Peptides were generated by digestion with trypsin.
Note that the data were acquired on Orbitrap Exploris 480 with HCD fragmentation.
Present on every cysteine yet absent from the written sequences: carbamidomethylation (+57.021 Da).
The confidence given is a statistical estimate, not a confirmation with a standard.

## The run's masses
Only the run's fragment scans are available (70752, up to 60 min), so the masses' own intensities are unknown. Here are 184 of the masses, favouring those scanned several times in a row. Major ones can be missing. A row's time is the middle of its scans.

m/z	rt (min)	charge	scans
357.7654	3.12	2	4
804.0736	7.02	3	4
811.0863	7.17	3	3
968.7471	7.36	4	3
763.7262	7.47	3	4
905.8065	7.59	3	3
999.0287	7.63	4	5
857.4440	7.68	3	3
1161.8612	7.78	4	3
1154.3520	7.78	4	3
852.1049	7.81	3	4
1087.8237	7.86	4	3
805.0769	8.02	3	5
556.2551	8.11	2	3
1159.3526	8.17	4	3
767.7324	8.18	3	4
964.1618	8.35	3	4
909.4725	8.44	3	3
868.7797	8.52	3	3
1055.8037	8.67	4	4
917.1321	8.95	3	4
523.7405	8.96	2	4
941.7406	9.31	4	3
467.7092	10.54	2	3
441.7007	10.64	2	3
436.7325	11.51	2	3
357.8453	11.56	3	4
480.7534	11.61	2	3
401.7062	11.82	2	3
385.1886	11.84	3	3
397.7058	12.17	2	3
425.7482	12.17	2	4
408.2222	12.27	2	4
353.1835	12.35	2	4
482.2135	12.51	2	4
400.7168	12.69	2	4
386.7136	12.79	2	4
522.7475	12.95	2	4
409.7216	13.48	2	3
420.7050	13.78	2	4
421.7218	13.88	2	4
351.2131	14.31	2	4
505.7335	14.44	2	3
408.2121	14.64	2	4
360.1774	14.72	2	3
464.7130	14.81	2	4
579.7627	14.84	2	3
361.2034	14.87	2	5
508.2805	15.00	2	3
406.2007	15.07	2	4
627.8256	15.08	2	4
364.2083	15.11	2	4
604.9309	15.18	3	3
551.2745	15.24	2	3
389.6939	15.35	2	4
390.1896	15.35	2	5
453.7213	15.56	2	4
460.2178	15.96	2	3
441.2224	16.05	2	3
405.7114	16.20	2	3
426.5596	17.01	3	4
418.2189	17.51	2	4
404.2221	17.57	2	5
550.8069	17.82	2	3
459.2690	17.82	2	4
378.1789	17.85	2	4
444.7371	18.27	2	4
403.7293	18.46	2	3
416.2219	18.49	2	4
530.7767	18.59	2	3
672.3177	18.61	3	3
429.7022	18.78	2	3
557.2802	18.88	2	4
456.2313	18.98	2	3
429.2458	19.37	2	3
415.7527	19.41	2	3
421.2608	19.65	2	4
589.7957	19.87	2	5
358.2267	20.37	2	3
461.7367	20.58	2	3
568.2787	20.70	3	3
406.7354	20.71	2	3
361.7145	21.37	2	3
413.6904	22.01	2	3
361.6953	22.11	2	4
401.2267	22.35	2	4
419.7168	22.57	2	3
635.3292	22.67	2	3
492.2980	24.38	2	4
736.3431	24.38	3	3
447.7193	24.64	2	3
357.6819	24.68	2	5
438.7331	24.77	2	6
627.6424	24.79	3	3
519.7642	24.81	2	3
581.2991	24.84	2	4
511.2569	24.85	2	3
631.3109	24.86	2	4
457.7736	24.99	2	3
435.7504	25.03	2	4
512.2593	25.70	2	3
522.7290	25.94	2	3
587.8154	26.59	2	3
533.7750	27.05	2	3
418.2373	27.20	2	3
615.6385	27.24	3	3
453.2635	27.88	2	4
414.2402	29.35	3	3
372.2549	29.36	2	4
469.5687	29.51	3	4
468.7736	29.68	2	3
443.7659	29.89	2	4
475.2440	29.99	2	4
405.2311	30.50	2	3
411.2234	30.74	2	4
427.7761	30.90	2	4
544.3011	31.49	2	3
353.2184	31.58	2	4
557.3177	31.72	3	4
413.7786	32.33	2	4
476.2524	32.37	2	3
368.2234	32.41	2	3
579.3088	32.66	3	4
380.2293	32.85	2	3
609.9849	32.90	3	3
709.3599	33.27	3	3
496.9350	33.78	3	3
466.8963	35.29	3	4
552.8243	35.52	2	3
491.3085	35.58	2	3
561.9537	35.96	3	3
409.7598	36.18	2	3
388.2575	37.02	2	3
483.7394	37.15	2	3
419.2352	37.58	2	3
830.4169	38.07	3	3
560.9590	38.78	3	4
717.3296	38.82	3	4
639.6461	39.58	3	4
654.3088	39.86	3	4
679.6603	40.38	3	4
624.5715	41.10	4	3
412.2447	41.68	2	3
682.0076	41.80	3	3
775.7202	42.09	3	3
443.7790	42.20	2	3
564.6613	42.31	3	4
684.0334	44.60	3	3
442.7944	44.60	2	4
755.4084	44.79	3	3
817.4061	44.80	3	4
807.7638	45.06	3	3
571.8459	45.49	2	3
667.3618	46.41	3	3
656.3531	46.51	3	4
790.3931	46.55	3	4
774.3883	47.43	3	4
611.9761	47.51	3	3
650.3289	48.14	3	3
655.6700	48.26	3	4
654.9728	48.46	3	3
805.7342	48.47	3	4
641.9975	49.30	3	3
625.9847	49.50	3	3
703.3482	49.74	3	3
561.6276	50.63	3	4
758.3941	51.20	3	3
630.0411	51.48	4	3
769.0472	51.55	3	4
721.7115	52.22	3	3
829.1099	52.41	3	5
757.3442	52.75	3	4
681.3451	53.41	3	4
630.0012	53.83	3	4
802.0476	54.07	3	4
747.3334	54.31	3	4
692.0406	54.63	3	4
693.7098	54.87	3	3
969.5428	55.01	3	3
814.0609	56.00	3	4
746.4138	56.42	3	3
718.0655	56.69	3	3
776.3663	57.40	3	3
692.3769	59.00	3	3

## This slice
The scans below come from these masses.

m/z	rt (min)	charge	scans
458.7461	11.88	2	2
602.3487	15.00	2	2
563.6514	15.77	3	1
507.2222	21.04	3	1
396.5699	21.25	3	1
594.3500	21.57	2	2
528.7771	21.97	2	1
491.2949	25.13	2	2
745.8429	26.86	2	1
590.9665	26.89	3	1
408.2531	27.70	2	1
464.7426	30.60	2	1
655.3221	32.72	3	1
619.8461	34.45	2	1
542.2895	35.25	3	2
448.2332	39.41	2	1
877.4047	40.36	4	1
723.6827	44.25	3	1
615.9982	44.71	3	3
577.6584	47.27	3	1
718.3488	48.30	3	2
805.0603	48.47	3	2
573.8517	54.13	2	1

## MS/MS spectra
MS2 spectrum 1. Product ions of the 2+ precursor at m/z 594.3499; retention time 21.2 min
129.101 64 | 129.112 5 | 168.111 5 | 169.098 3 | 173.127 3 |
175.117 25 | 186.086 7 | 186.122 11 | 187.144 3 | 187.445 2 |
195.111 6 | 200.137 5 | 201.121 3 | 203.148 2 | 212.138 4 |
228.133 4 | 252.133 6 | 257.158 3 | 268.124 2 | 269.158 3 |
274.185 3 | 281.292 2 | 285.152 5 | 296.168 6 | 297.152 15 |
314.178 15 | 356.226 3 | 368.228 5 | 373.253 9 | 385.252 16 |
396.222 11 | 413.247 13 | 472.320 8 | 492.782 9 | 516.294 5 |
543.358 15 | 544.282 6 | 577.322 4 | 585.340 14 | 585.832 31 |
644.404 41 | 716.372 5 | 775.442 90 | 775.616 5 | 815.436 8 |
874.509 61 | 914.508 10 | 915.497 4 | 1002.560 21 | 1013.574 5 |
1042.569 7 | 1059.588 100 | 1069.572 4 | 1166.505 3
Annotated peaks: 175.117 is y1 +R; 274.185 is y2 +V; 373.253 is y3 +V; 472.320 is y4 +V; 543.358 is y5 +A; 644.404 is y6 +T; 775.442 is y7 +M; 874.509 is y8 +V; 1002.560 is y9 +Q; 1059.588 is y10 +G; 186.122 is b2 +KG; 314.178 is b3 +Q; 413.247 is b4 +V; 544.282 is b5 +M; 716.372 is b7 +TA; 815.436 is b8 +V; 914.508 is b9 +V; 1013.574 is b10 +V; 257.158 is y2-NH3; 356.226 is y3-NH3; 492.782 is y9-H2O(2+); 1042.569 is y10-NH3; 168.111 is b2-H2O; 169.098 is b2-NH3; 296.168 is b3-H2O; 297.152 is b3-NH3; 396.222 is b4-NH3; 385.252 is a4; 516.294 is a5; 585.340 is precursor-H2O(2+); 585.832 is precursor-NH3(2+); 186.086 is internal-GQ; 200.137 is internal-QV-CO; 228.133 is internal-QV; 285.152 is internal-GQV; 129.112 is imm(R)
Proposed peptide: KGQVMTAVVVR
Confidence in the match: 99%

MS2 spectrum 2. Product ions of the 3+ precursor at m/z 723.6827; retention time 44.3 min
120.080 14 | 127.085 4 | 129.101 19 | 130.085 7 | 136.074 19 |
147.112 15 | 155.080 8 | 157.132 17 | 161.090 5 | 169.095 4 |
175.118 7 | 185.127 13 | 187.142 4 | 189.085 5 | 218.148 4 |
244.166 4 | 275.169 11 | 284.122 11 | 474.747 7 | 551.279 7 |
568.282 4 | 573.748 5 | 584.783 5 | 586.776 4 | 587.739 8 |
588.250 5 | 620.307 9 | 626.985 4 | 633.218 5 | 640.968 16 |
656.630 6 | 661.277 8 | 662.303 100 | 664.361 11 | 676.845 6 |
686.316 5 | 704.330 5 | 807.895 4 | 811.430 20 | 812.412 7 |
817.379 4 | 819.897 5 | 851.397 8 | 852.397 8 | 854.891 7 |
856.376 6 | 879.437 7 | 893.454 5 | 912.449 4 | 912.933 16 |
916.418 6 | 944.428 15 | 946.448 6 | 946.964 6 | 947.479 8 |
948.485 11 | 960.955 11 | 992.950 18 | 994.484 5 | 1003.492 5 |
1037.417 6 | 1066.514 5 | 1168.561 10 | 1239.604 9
Annotated peaks: 147.112 is y1 +K; 218.148 is y2 +A; 275.169 is y3 +G; 551.279 is y5 +FE; 664.361 is y6 +I; 811.430 is y7 +F; 948.485 is y8 +H; 474.747 is y8(2+); 1168.561 is y10 +GY; 584.783 is y10(2+); 1239.604 is y11 +A; 620.307 is y11(2+); 676.845 is y12(2+) +L; 851.397 is y15(2+) +SM[Oxidation]D; 944.428 is y17(2+) +GE; 992.950 is y18(2+) +P; 662.303 is y18(3+); 185.127 is b2 +LA; 129.101 is y1-H2O; 130.085 is y1-NH3; 960.955 is y18-CH4SO(2+); 157.132 is a2; 284.122 is internal-PGE; 633.218 is internal-PGESM[Oxidation]D; 120.080 is imm(F); 136.074 is imm(Y)
Proposed peptide: LAPGESM[Oxidation]DLAGYHFIFEGAK
Confidence in the match: 99%

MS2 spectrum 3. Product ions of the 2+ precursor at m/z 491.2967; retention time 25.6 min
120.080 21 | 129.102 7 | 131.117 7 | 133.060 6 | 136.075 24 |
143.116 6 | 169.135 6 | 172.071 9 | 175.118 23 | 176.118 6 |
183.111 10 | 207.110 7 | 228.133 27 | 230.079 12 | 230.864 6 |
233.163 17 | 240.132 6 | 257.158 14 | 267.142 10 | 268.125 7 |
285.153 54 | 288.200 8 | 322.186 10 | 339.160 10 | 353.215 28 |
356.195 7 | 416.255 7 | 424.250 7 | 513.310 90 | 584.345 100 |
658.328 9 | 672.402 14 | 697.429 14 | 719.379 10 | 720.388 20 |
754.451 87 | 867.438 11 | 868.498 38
Annotated peaks: 175.118 is y1 +R; 288.200 is y2 +I; 416.255 is y4 +GA; 513.310 is y5 +P; 257.158 is y5(2+); 584.345 is y6 +A; 697.429 is y7 +I; 754.451 is y8 +G; 868.498 is y9 +N; 228.133 is b2 +IN; 285.153 is b3 +G; 267.142 is b3-H2O; 268.125 is b3-NH3; 172.071 is internal-NG
Proposed peptide: INGIAPGAIR
Confidence in the match: 99%

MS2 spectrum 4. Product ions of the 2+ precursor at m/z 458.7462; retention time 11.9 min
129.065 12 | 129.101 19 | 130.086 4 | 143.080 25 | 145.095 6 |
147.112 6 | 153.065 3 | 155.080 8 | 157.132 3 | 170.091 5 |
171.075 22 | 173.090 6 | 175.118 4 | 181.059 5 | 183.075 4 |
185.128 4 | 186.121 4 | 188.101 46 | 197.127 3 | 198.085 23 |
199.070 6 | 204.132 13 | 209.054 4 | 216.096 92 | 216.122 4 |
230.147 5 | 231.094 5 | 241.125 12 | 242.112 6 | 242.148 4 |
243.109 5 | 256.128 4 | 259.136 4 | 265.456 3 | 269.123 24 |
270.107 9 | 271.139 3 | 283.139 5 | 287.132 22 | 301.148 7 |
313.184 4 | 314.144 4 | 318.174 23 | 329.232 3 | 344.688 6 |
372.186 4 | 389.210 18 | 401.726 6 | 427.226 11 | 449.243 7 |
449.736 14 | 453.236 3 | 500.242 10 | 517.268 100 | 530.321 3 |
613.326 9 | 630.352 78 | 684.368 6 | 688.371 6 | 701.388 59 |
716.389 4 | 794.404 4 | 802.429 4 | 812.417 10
Annotated peaks: 147.112 is y1 +K; 204.132 is y2 +G; 318.174 is y3 +N; 389.210 is y4 +A; 517.268 is y6 +GA; 259.136 is y6(2+); 630.352 is y7 +L; 701.388 is y8 +A; 802.429 is y9 +T; 216.096 is b2 +NT; 287.132 is b3 +A; 129.101 is y1-H2O; 130.086 is y1-NH3; 186.121 is y2-H2O; 301.148 is y3-NH3; 372.186 is y4-NH3; 500.242 is y6-NH3; 613.326 is y7-NH3; 198.085 is b2-H2O; 199.070 is b2-NH3; 269.123 is b3-H2O; 270.107 is b3-NH3; 188.101 is a2; 449.736 is precursor-H2O(2+); 129.065 is internal-GA; 143.080 is internal-AA; 145.095 is internal-TA-CO; 155.080 is internal-TA-H2O; 157.132 is internal-AL-CO; 173.090 is internal-TA; 185.128 is internal-AL; 242.148 is internal-ALG; 243.109 is internal-ANG; 313.184 is internal-ALGA; 314.144 is internal-GAAN
Proposed peptide: NTALGAANGK
Confidence in the match: 99%

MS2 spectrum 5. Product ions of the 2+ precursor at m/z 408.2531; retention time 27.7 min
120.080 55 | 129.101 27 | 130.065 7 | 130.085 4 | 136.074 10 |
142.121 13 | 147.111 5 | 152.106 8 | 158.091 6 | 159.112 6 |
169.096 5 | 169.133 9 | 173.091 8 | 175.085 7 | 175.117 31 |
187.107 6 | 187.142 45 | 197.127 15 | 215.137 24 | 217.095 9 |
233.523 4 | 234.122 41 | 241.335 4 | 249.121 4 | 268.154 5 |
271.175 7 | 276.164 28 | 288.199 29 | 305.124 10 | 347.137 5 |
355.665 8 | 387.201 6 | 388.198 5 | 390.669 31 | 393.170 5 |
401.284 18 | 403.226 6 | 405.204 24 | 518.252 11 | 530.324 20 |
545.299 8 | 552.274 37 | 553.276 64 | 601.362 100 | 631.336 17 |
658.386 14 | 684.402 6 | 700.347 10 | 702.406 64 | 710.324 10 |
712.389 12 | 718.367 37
Annotated peaks: 175.117 is y1 +R; 288.199 is y2 +L; 401.284 is y3 +I; 530.324 is y4 +E; 601.362 is y5 +A; 702.406 is y6 +T; 215.137 is b2 +IT; 158.091 is y1-NH3; 271.175 is y2-NH3; 684.402 is y6-H2O; 197.127 is b2-H2O; 187.142 is a2
Proposed peptide: ITAEILR
Confidence in the match: 85%
Lower-ranked matches: LTAELLR (5%); LTAEILR (5%)
Mass alone cannot separate the I and L versions.

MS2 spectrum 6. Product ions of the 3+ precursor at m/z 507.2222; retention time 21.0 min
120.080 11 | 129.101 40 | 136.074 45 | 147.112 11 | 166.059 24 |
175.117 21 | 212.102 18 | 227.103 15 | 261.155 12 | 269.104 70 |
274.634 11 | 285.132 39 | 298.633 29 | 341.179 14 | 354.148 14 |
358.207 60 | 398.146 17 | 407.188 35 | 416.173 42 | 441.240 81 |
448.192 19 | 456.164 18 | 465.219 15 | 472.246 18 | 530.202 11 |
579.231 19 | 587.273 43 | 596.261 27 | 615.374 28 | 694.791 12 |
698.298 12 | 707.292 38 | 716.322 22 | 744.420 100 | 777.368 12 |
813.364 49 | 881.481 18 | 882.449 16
Annotated peaks: 147.112 is y1 +K; 261.155 is y2 +N; 358.207 is y3 +P; 472.246 is y4 +N; 587.273 is y5 +D; 716.322 is y6 +E; 813.364 is y7 +P; 407.188 is y7(2+); 416.173 is b3 +MFH; 579.231 is b4 +Y; 707.292 is b5 +Q; 354.148 is b5(2+); 129.101 is y1-H2O; 341.179 is y3-NH3; 285.132 is y5-H2O(2+); 698.298 is y6-H2O; 212.102 is internal-NP; 227.103 is internal-PE; 448.192 is internal-FHY; 120.080 is imm(F); 136.074 is imm(Y)
Proposed peptide: MFHYQPEDNPNK
Confidence in the match: 90%

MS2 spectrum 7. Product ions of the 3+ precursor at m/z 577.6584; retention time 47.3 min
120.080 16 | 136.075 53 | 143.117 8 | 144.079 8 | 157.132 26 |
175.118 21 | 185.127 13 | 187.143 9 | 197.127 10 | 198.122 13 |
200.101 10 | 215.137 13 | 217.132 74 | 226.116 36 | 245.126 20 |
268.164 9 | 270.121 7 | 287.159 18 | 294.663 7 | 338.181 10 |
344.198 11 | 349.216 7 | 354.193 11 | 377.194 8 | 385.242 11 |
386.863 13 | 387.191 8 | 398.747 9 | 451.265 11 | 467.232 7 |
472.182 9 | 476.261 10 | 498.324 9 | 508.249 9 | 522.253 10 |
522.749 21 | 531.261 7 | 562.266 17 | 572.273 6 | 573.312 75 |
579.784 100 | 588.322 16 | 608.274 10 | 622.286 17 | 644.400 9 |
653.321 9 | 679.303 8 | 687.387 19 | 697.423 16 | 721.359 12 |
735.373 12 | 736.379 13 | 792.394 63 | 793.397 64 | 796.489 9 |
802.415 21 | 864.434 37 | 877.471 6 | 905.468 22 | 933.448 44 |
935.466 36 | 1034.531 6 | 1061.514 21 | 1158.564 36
Annotated peaks: 175.118 is y1 +R; 377.194 is y3 +MA; 476.261 is y4 +V; 573.312 is y5 +P; 287.159 is y5(2+); 736.379 is y6 +Y; 793.397 is y7 +G; 864.434 is y8 +A; 935.466 is y9 +A; 1034.531 is y10 +V; 215.137 is b2 +LT; 385.242 is b4 +AV; 498.324 is b5 +L; 697.423 is b7 +AQ; 796.489 is b8 +V; 197.127 is b2-H2O; 268.164 is b3-H2O; 187.143 is a2; 200.101 is internal-AAG; 136.075 is imm(Y)
Proposed peptide: LTAVLAQVAAGYPVMAR
Confidence in the match: 99%

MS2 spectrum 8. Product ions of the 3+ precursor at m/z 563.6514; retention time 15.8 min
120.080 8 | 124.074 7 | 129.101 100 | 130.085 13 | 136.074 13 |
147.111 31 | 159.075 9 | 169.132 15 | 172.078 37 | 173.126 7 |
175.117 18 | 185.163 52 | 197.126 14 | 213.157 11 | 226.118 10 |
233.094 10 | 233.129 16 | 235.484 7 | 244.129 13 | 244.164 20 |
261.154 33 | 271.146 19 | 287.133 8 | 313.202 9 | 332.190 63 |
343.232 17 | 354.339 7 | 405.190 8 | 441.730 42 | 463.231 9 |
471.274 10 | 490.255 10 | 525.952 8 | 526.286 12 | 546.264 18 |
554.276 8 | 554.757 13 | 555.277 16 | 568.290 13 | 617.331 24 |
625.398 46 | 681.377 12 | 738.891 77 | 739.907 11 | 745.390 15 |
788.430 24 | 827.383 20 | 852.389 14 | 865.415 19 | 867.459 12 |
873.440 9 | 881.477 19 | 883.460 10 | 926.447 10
Annotated peaks: 147.111 is y1 +K; 343.232 is y3 +PV; 625.398 is y6 +PGK; 313.202 is y6(2+); 471.274 is y9(2+) +GMK; 617.331 is y11(2+) +YE; 681.377 is y12(2+) +K; 738.891 is y13(2+) +D; 788.430 is y14(2+) +V; 525.952 is y14(3+); 213.157 is b2 +IV; 129.101 is y1-H2O; 130.085 is y1-NH3; 185.163 is a2; 136.074 is imm(Y); 526.286 is y14(3+) isotope
Proposed peptide: IVDKYEGMKPGKPVK
Confidence in the match: 99%

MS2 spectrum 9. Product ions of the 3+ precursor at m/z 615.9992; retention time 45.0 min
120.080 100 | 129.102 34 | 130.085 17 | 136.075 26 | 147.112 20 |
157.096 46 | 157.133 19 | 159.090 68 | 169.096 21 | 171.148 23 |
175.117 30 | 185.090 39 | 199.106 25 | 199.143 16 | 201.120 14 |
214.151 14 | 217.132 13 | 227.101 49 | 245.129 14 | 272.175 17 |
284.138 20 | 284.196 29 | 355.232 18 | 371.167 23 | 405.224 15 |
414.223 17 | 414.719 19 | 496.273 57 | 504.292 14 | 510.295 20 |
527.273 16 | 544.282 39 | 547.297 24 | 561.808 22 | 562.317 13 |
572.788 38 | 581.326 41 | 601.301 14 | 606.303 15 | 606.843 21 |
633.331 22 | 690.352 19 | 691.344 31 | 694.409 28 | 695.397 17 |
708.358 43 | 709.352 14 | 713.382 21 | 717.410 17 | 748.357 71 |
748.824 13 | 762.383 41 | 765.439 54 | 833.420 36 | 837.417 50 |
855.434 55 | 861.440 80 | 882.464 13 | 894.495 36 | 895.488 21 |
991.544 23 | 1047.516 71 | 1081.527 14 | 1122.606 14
Annotated peaks: 147.112 is y1 +K; 510.295 is y4 +YSL; 581.326 is y5 +A; 694.409 is y6 +L; 765.439 is y7 +A; 894.495 is y8 +E; 991.544 is y9 +P; 496.273 is y9(2+); 199.143 is b2 +VV; 708.358 is b7; 855.434 is b8 +F; 1081.527 is b10 +PE; 633.331 is b12(2+) +AL; 129.102 is y1-H2O; 130.085 is y1-NH3; 690.352 is b7-H2O; 837.417 is b8-H2O; 171.148 is a2; 120.080 is imm(F); 136.075 is imm(Y)
Proposed peptide: VVLHGDSFPEALAYSLK
Confidence in the match: 99%

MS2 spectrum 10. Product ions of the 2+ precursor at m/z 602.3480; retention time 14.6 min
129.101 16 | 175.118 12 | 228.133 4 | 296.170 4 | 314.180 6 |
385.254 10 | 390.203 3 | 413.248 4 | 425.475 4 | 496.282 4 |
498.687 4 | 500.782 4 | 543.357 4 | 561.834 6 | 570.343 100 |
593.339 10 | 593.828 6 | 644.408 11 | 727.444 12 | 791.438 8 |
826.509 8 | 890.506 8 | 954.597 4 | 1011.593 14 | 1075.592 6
Against scan 1, this peptide measures about 16.00 Da heavier. Shared peaks include scan 1's b3, b4, y1, y5 and y6. Shifted by that mass: scan 1's y7 to 791.438, y8 to 890.506, y10 to 1075.592.
Annotated peaks: 175.118 is y1 +R; 543.357 is y5; 644.408 is y6 +T; 791.438 is y7 +M[Oxidation]; 890.506 is y8 +V; 1075.592 is y10 +GQ; 314.180 is b3 +KGQ; 413.248 is b4 +V; 727.444 is y7-CH4SO; 826.509 is y8-CH4SO; 500.782 is y9-H2O(2+); 1011.593 is y10-CH4SO; 296.170 is b3-H2O; 496.282 is b5-CH4SO; 385.254 is a4; 570.343 is precursor-CH4SO(2+); 593.339 is precursor-H2O(2+); 593.828 is precursor-NH3(2+)
Proposed peptide: KGQVM[Oxidation]TAVVVR
Confidence in the match: 99%

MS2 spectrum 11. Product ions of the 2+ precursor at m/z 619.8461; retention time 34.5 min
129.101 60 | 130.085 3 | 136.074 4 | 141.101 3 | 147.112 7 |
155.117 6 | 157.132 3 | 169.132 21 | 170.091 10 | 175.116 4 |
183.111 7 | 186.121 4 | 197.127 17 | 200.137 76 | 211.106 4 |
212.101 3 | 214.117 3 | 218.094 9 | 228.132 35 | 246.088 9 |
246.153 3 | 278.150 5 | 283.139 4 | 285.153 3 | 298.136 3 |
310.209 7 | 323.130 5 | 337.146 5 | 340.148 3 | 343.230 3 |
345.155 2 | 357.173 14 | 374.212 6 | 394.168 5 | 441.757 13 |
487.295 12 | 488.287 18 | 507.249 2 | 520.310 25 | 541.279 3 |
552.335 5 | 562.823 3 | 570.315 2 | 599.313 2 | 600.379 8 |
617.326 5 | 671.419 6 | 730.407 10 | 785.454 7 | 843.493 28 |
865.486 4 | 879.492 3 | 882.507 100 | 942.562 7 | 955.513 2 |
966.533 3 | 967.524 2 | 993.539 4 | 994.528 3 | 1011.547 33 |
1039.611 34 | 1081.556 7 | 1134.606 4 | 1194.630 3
Annotated peaks: 175.116 is y1 +R; 246.153 is y2 +A; 374.212 is y3 +Q; 487.295 is y4 +L; 600.379 is y5 +L; 671.419 is y6 +A; 785.454 is y7 +N; 882.507 is y8 +P; 441.757 is y8(2+); 1011.547 is y9 +E; 562.823 is y10(2+) +I; 228.132 is b2 +NI; 357.173 is b3 +E; 993.539 is b9; 994.528 is y9-NH3; 211.106 is b2-NH3; 340.148 is b3-NH3; 200.137 is a2; 212.101 is internal-PN; 283.139 is internal-PNA
Proposed peptide: NIEPNALLQAR
Confidence in the match: 99%

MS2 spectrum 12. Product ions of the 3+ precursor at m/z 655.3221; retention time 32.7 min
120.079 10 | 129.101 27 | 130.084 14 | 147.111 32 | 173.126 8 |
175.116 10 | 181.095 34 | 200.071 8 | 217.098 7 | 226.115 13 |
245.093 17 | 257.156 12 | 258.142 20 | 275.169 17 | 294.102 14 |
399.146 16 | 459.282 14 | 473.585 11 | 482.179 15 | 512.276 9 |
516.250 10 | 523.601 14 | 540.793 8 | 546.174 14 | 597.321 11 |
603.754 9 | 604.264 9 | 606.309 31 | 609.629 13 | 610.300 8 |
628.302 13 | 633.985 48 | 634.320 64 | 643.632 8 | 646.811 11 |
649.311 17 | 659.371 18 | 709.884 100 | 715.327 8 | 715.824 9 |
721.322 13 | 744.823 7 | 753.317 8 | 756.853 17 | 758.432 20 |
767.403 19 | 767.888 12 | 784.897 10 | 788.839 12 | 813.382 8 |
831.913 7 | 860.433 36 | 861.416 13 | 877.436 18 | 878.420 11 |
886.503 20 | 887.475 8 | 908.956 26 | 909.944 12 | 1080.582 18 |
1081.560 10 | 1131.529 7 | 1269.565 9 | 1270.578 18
Annotated peaks: 147.111 is y1 +K; 275.169 is y2 +Q; 459.282 is y4 +AL; 659.371 is y6 +AE; 758.432 is y7 +V; 886.503 is y8 +Q; 512.276 is y9(2+) +H; 1080.582 is y10 +G; 540.793 is y10(2+); 597.321 is y11(2+) +L; 709.884 is y13(2+) +PQ; 767.403 is y14(2+) +D; 831.913 is y15(2+) +E; 860.433 is y16(2+) +G; 908.956 is y17(2+) +P; 606.309 is y17(3+); 245.093 is b2 +M[Oxidation]P; 546.174 is b5 +GED; 603.754 is b11(2+); 788.839 is b15(2+); 129.101 is y1-H2O; 130.084 is y1-NH3; 258.142 is y2-NH3; 181.095 is b2-CH4SO; 744.823 is b14-NH3(2+); 217.098 is a2; 633.985 is precursor-CH4SO(3+); 649.311 is precursor-H2O(3+); 399.146 is internal-PGED; 634.320 is precursor-CH4SO(3+) isotope
Proposed peptide: M[Oxidation]PGEDPQLGHQVAEALQK
Confidence in the match: 99%

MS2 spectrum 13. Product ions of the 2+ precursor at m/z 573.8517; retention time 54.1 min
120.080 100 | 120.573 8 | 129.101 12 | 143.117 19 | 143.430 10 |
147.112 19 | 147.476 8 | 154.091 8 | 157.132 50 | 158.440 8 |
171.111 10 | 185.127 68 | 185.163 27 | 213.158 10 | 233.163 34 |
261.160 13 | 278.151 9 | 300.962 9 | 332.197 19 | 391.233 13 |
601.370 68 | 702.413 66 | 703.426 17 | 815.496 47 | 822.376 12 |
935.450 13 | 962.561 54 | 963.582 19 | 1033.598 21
Annotated peaks: 147.112 is y1 +K; 278.151 is y2 +M; 391.233 is y3 +L; 601.370 is y5 +PL; 702.413 is y6 +T; 815.496 is y7 +L; 962.561 is y8 +F; 1033.598 is y9 +A; 185.127 is b2 +LA; 332.197 is b3 +F; 129.101 is y1-H2O; 157.132 is a2; 233.163 is internal-FL-CO; 261.160 is internal-FL; 120.080 is imm(F)
Proposed peptide: LAFLTPLLMK
Confidence in the match: 99%

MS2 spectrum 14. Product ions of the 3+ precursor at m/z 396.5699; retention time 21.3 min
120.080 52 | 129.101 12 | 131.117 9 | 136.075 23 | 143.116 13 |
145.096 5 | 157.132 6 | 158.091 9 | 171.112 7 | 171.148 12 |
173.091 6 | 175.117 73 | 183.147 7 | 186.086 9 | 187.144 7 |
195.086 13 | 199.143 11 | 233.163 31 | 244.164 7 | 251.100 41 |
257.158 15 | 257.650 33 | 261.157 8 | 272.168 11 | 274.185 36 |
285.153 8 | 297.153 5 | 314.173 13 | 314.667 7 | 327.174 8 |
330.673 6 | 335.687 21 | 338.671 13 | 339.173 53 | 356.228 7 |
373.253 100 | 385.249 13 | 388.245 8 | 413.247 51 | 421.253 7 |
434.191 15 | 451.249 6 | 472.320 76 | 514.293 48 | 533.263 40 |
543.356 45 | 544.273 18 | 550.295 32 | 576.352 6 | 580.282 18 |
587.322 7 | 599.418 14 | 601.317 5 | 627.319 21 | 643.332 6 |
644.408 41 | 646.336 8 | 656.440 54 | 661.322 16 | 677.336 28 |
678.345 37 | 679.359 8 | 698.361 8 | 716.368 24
Same neutral mass as scan 1, in a different charge state and at about the same time. The peaks in common include that scan's b4, b7, y1, y2, y3, y4, y5 and y6.
Annotated peaks: 175.117 is y1 +R; 274.185 is y2 +V; 373.253 is y3 +V; 472.320 is y4 +V; 543.356 is y5 +A; 644.408 is y6 +T; 413.247 is b4; 716.368 is b7 +MTA; 158.091 is y1-NH3; 257.158 is y2-NH3; 356.228 is y3-NH3; 297.153 is b3-NH3; 627.319 is b6-H2O; 698.361 is b7-H2O; 385.249 is a4; 285.153 is internal-GQV
Proposed peptide: KGQVMTAVVVR
Confidence in the match: 99%

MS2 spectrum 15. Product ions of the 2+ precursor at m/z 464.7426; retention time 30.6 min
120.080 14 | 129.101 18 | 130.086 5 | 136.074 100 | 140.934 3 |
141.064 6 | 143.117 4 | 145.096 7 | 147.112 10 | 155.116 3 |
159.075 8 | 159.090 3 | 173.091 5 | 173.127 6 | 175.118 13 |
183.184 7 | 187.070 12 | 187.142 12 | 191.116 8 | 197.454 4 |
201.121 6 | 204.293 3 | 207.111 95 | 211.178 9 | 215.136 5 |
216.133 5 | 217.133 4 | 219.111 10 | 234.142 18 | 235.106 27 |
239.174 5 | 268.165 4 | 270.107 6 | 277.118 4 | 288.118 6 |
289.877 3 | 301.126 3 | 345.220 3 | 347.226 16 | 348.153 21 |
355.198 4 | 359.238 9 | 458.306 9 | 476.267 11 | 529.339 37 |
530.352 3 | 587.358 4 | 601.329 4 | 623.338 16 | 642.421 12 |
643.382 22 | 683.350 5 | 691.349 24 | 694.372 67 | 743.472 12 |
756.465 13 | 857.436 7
Annotated peaks: 147.112 is y1 +K; 234.142 is y2 +S; 347.226 is y3 +I; 476.267 is y4 +E; 623.338 is y5 +F; 694.372 is y6 +A; 857.436 is y7 +Y; 235.106 is b2 +AY; 129.101 is y1-H2O; 130.086 is y1-NH3; 216.133 is y2-H2O; 207.111 is a2; 173.127 is internal-IS-CO; 191.116 is internal-AF-CO; 201.121 is internal-IS; 219.111 is internal-AF; 277.118 is internal-FE; 348.153 is internal-AFE; 120.080 is imm(F); 136.074 is imm(Y)
Proposed peptide: AYAFEISK
Confidence in the match: 99%

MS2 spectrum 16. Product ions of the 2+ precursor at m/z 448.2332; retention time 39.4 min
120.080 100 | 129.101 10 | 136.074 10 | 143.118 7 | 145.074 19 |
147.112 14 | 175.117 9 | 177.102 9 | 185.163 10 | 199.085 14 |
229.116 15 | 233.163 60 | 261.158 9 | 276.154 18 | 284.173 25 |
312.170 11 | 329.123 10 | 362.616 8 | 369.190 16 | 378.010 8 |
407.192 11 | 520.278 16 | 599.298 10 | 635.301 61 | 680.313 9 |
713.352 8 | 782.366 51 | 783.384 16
Annotated peaks: 147.112 is y1 +K; 276.154 is y2 +E; 407.192 is y3 +M; 520.278 is y4 +L; 635.301 is y5 +D; 782.366 is y6 +F; 261.158 is b2 +LF; 129.101 is y1-H2O; 233.163 is a2; 229.116 is internal-DL; 120.080 is imm(F)
Proposed peptide: LFDLMEK
Confidence in the match: 95%

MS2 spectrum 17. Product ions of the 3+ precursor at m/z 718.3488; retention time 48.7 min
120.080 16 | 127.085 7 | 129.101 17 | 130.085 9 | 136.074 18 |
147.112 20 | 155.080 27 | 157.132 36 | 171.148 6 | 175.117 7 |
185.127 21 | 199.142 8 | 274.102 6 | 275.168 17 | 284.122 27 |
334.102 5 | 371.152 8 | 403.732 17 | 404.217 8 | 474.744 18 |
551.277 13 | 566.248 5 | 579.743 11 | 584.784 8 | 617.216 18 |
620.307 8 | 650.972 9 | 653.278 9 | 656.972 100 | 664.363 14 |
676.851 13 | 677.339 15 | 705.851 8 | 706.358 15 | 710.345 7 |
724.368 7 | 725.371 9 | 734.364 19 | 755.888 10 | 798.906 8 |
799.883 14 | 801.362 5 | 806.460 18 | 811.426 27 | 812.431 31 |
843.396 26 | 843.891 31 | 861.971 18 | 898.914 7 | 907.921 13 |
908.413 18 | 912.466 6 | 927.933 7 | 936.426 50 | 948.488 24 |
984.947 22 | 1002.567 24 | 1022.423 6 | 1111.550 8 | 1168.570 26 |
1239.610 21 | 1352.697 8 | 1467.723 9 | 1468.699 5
Relative to scan 2, the neutral mass is about 16.00 Da lighter. Recurring here: scan 2's y7, y8, y8(2+), y10, y10(2+), y11, y11(2+) and y12(2+). Moved by the same mass, divided by the ion's charge: that scan's y15(2+) to 843.396, y17(2+) to 936.426, y18(2+) to 984.947, y18(3+) to 656.972.
Annotated peaks: 147.112 is y1 +K; 275.168 is y3 +GA; 404.217 is y4 +E; 551.277 is y5 +F; 664.363 is y6 +I; 811.426 is y7 +F; 948.488 is y8 +H; 474.744 is y8(2+); 1111.550 is y9 +Y; 1168.570 is y10 +G; 584.784 is y10(2+); 1239.610 is y11 +A; 620.307 is y11(2+); 1352.697 is y12 +L; 676.851 is y12(2+); 1467.723 is y13 +D; 734.364 is y13(2+); 799.883 is y14(2+) +M; 843.396 is y15(2+) +S; 907.921 is y16(2+) +E; 936.426 is y17(2+) +G; 984.947 is y18(2+) +P; 656.972 is y18(3+); 185.127 is b2 +LA; 129.101 is y1-H2O; 130.085 is y1-NH3; 898.914 is y16-H2O(2+); 157.132 is a2; 127.085 is internal-PG-CO; 155.080 is internal-PG; 274.102 is internal-GES; 284.122 is internal-PGE; 334.102 is internal-SMD; 371.152 is internal-PGES; 617.216 is internal-PGESMD; 120.080 is imm(F); 136.074 is imm(Y); 843.891 is y15(2+) isotope
Proposed peptide: LAPGESMDLAGYHFIFEGAK
Confidence in the match: 99%

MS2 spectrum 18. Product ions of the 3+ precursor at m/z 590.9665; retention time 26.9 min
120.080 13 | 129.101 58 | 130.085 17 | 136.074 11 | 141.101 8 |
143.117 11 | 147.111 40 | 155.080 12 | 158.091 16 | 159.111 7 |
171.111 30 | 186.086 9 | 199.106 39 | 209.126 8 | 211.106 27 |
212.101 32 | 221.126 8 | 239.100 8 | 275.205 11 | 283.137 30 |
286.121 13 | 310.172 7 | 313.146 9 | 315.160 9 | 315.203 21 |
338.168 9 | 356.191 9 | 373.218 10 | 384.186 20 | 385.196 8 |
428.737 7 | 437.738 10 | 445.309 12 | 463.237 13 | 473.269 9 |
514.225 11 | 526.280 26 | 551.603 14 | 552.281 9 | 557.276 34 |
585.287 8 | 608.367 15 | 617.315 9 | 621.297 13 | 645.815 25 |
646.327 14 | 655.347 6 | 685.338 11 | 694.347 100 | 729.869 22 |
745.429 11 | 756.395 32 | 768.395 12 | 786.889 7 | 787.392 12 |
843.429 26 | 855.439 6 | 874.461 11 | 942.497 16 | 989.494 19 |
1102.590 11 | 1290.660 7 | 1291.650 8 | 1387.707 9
Annotated peaks: 147.111 is y1 +K; 275.205 is y2 +K; 445.309 is y4 +GL; 608.367 is y5 +Y; 745.429 is y6 +H; 373.218 is y6(2+); 874.461 is y7 +E; 437.738 is y7(2+); 989.494 is y8 +D; 1102.590 is y9 +L; 617.315 is y10(2+) +M; 645.815 is y11(2+) +G; 1387.707 is y12 +P; 694.347 is y12(2+); 729.869 is y13(2+) +A; 786.889 is y14(2+) +N; 557.276 is y15(3+) +P; 199.106 is b2 +TP; 313.146 is b3 +N; 384.186 is b4 +A; 129.101 is y1-H2O; 130.085 is y1-NH3; 428.737 is y7-H2O(2+); 685.338 is y12-H2O(2+); 171.111 is a2; 356.191 is a4; 585.287 is precursor-NH3(3+); 155.080 is internal-PG; 158.091 is internal-NA-CO; 186.086 is internal-NA; 212.101 is internal-PN; 283.137 is internal-PNA; 286.121 is internal-PGM; 514.225 is internal-PGMLD; 136.074 is imm(Y); 787.392 is y14(2+) isotope
Proposed peptide: TPNAPGMLDEHYGLKK
Confidence in the match: 99%

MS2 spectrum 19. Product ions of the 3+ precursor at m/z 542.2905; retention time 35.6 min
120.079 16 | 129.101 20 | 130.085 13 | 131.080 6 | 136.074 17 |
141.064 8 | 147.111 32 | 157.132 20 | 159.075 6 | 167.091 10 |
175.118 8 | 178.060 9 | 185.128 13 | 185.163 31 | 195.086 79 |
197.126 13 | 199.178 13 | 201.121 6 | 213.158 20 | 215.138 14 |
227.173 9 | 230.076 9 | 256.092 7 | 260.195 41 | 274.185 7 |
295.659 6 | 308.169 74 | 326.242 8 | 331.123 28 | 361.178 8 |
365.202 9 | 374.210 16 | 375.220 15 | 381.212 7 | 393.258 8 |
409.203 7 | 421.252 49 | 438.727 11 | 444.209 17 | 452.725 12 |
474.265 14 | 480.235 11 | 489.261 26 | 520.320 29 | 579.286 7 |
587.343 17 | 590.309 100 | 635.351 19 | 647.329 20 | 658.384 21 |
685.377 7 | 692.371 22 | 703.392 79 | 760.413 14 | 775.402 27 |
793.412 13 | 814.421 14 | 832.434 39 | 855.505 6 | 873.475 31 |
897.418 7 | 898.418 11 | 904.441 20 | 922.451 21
Annotated peaks: 147.111 is y1 +K; 260.195 is y2 +L; 375.220 is y3 +D; 489.261 is y4 +N; 590.309 is y5 +T; 295.659 is y5(2+); 703.392 is y6 +L; 832.434 is y7 +E; 195.086 is b2 +GH; 308.169 is b3 +I; 421.252 is b4 +I; 520.320 is b5 +V; 635.351 is b6 +D; 692.371 is b7 +G; 793.412 is b8 +T; 922.451 is b9 +E; 129.101 is y1-H2O; 130.085 is y1-NH3; 685.377 is y6-H2O; 814.421 is y7-H2O; 775.402 is b8-H2O; 904.441 is b9-H2O; 452.725 is b9-H2O(2+); 167.091 is a2; 393.258 is a4; 131.080 is internal-GT-CO; 141.064 is internal-GT-H2O; 159.075 is internal-GT; 185.163 is internal-IV-CO; 197.126 is internal-LT-H2O; 199.178 is internal-II-CO; 213.158 is internal-IV; 215.138 is internal-LT; 227.173 is internal-II; 230.076 is internal-ND; 326.242 is internal-IIV; 331.123 is internal-TND
Proposed peptide: GHIIVDGTELTNDLK
Confidence in the match: 99%

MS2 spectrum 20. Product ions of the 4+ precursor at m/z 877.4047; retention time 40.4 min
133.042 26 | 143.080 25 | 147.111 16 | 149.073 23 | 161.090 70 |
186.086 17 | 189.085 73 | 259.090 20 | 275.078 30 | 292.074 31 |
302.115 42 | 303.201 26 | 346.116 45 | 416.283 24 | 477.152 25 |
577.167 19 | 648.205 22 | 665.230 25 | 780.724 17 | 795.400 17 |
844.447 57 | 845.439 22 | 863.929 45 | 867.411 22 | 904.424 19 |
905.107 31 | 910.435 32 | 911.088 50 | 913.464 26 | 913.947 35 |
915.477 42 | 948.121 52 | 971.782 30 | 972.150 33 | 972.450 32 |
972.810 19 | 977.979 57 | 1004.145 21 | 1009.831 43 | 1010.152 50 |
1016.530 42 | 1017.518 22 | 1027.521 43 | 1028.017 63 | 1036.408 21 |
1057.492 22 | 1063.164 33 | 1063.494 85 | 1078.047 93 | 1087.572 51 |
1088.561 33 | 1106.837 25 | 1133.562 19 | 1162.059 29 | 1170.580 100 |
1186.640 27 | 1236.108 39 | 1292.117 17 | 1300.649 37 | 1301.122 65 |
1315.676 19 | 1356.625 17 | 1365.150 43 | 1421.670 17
Annotated peaks: none made
Proposed peptide: unassigned

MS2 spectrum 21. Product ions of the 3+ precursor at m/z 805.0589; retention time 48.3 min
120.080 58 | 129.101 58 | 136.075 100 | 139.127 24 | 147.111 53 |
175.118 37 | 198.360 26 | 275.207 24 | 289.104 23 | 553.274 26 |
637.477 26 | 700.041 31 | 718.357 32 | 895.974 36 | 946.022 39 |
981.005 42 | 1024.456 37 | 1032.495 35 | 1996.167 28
Annotated peaks: none made
Proposed peptide: no reliable match

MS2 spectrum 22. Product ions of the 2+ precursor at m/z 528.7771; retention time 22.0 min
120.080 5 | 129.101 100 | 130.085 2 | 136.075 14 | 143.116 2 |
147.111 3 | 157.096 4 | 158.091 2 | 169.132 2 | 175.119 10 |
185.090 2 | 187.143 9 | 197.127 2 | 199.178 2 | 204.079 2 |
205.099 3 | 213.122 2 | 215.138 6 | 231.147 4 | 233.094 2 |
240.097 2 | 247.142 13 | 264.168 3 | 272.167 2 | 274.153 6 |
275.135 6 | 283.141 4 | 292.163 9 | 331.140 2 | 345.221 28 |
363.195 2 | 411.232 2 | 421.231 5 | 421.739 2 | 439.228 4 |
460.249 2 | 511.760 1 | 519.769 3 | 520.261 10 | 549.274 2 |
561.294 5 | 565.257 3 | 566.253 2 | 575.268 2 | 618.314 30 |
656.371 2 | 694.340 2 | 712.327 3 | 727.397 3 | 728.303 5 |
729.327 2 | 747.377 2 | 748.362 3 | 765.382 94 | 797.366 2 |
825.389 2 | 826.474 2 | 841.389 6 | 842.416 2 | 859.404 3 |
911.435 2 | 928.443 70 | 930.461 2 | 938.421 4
Annotated peaks: 175.119 is y1 +R; 345.221 is y3 +GI; 460.249 is y4 +D; 561.294 is y5 +T; 618.314 is y6 +G; 765.382 is y7 +F; 928.443 is y8 +Y; 292.163 is b2 +KY; 439.228 is b3 +F; 712.327 is b6 +GTD; 158.091 is y1-NH3; 747.377 is y7-H2O; 748.362 is y7-NH3; 274.153 is b2-H2O; 275.135 is b2-NH3; 264.168 is a2; 411.232 is a3; 519.769 is precursor-H2O(2+); 520.261 is precursor-NH3(2+); 120.080 is imm(F); 136.075 is imm(Y)
Proposed peptide: KYFGTDGIR
Confidence in the match: 99%

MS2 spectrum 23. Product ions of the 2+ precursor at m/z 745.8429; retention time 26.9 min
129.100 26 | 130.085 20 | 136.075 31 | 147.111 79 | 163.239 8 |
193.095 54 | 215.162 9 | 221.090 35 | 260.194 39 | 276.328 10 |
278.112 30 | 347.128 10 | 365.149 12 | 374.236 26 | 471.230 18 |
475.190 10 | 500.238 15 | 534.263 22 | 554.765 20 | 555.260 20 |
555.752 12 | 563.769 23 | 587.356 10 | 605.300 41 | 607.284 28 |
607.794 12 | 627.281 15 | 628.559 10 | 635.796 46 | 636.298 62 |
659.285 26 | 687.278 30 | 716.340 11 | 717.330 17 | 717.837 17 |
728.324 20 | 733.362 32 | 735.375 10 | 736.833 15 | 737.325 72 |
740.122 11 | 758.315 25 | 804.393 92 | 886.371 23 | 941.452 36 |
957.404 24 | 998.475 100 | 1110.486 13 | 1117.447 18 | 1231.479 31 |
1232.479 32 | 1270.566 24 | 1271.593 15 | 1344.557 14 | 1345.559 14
Annotated peaks: 147.111 is y1 +K; 260.194 is y2 +L; 374.236 is y3 +N; 534.263 is y4 +C; 605.300 is y5 +A; 733.362 is y6 +Q; 804.393 is y7 +A; 941.452 is y8 +H; 471.230 is y8(2+); 998.475 is y9 +G; 563.769 is y10(2+) +Q; 607.284 is y11(2+) +S; 635.796 is y12(2+) +G; 717.330 is y13(2+) +Y; 221.090 is b2 +GY; 278.112 is b3 +G; 687.278 is b7; 758.315 is b8 +A; 886.371 is b9 +Q; 957.404 is b10 +A; 1117.447 is b11 +C; 1231.479 is b12 +N; 1344.557 is b13 +L; 129.100 is y1-H2O; 130.085 is y1-NH3; 716.340 is y6-NH3; 555.260 is y10-NH3(2+); 627.281 is y12-NH3(2+); 347.128 is b4-H2O; 475.190 is b5-H2O; 193.095 is a2; 659.285 is a7; 736.833 is precursor-H2O(2+); 737.325 is precursor-NH3(2+); 136.075 is imm(Y); 636.298 is y12(2+) isotope; 717.837 is y13(2+) isotope; 1232.479 is b12 isotope; 1345.559 is b13 isotope
Proposed peptide: GYGSQGHAQACNLK
Confidence in the match: 99%

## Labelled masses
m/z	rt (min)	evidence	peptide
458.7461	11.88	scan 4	NTALGAANGK
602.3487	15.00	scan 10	KGQVM[Oxidation]TAVVVR
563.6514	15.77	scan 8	IVDKYEGMKPGKPVK
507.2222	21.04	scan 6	MFHYQPEDNPNK
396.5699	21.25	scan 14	KGQVMTAVVVR
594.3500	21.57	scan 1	KGQVMTAVVVR
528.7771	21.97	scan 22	KYFGTDGIR
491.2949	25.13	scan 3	INGIAPGAIR
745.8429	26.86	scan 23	GYGSQGHAQACNLK
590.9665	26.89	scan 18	TPNAPGMLDEHYGLKK
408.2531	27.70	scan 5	ITAEILR
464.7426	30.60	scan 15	AYAFEISK
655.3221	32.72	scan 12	M[Oxidation]PGEDPQLGHQVAEALQK
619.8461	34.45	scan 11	NIEPNALLQAR
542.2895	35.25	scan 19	GHIIVDGTELTNDLK
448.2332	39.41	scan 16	LFDLMEK
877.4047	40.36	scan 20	unassigned
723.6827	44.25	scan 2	LAPGESM[Oxidation]DLAGYHFIFEGAK
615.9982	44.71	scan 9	VVLHGDSFPEALAYSLK
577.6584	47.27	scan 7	LTAVLAQVAAGYPVMAR
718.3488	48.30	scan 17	LAPGESMDLAGYHFIFEGAK
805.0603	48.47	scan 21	unassigned
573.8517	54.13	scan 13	LAFLTPLLMK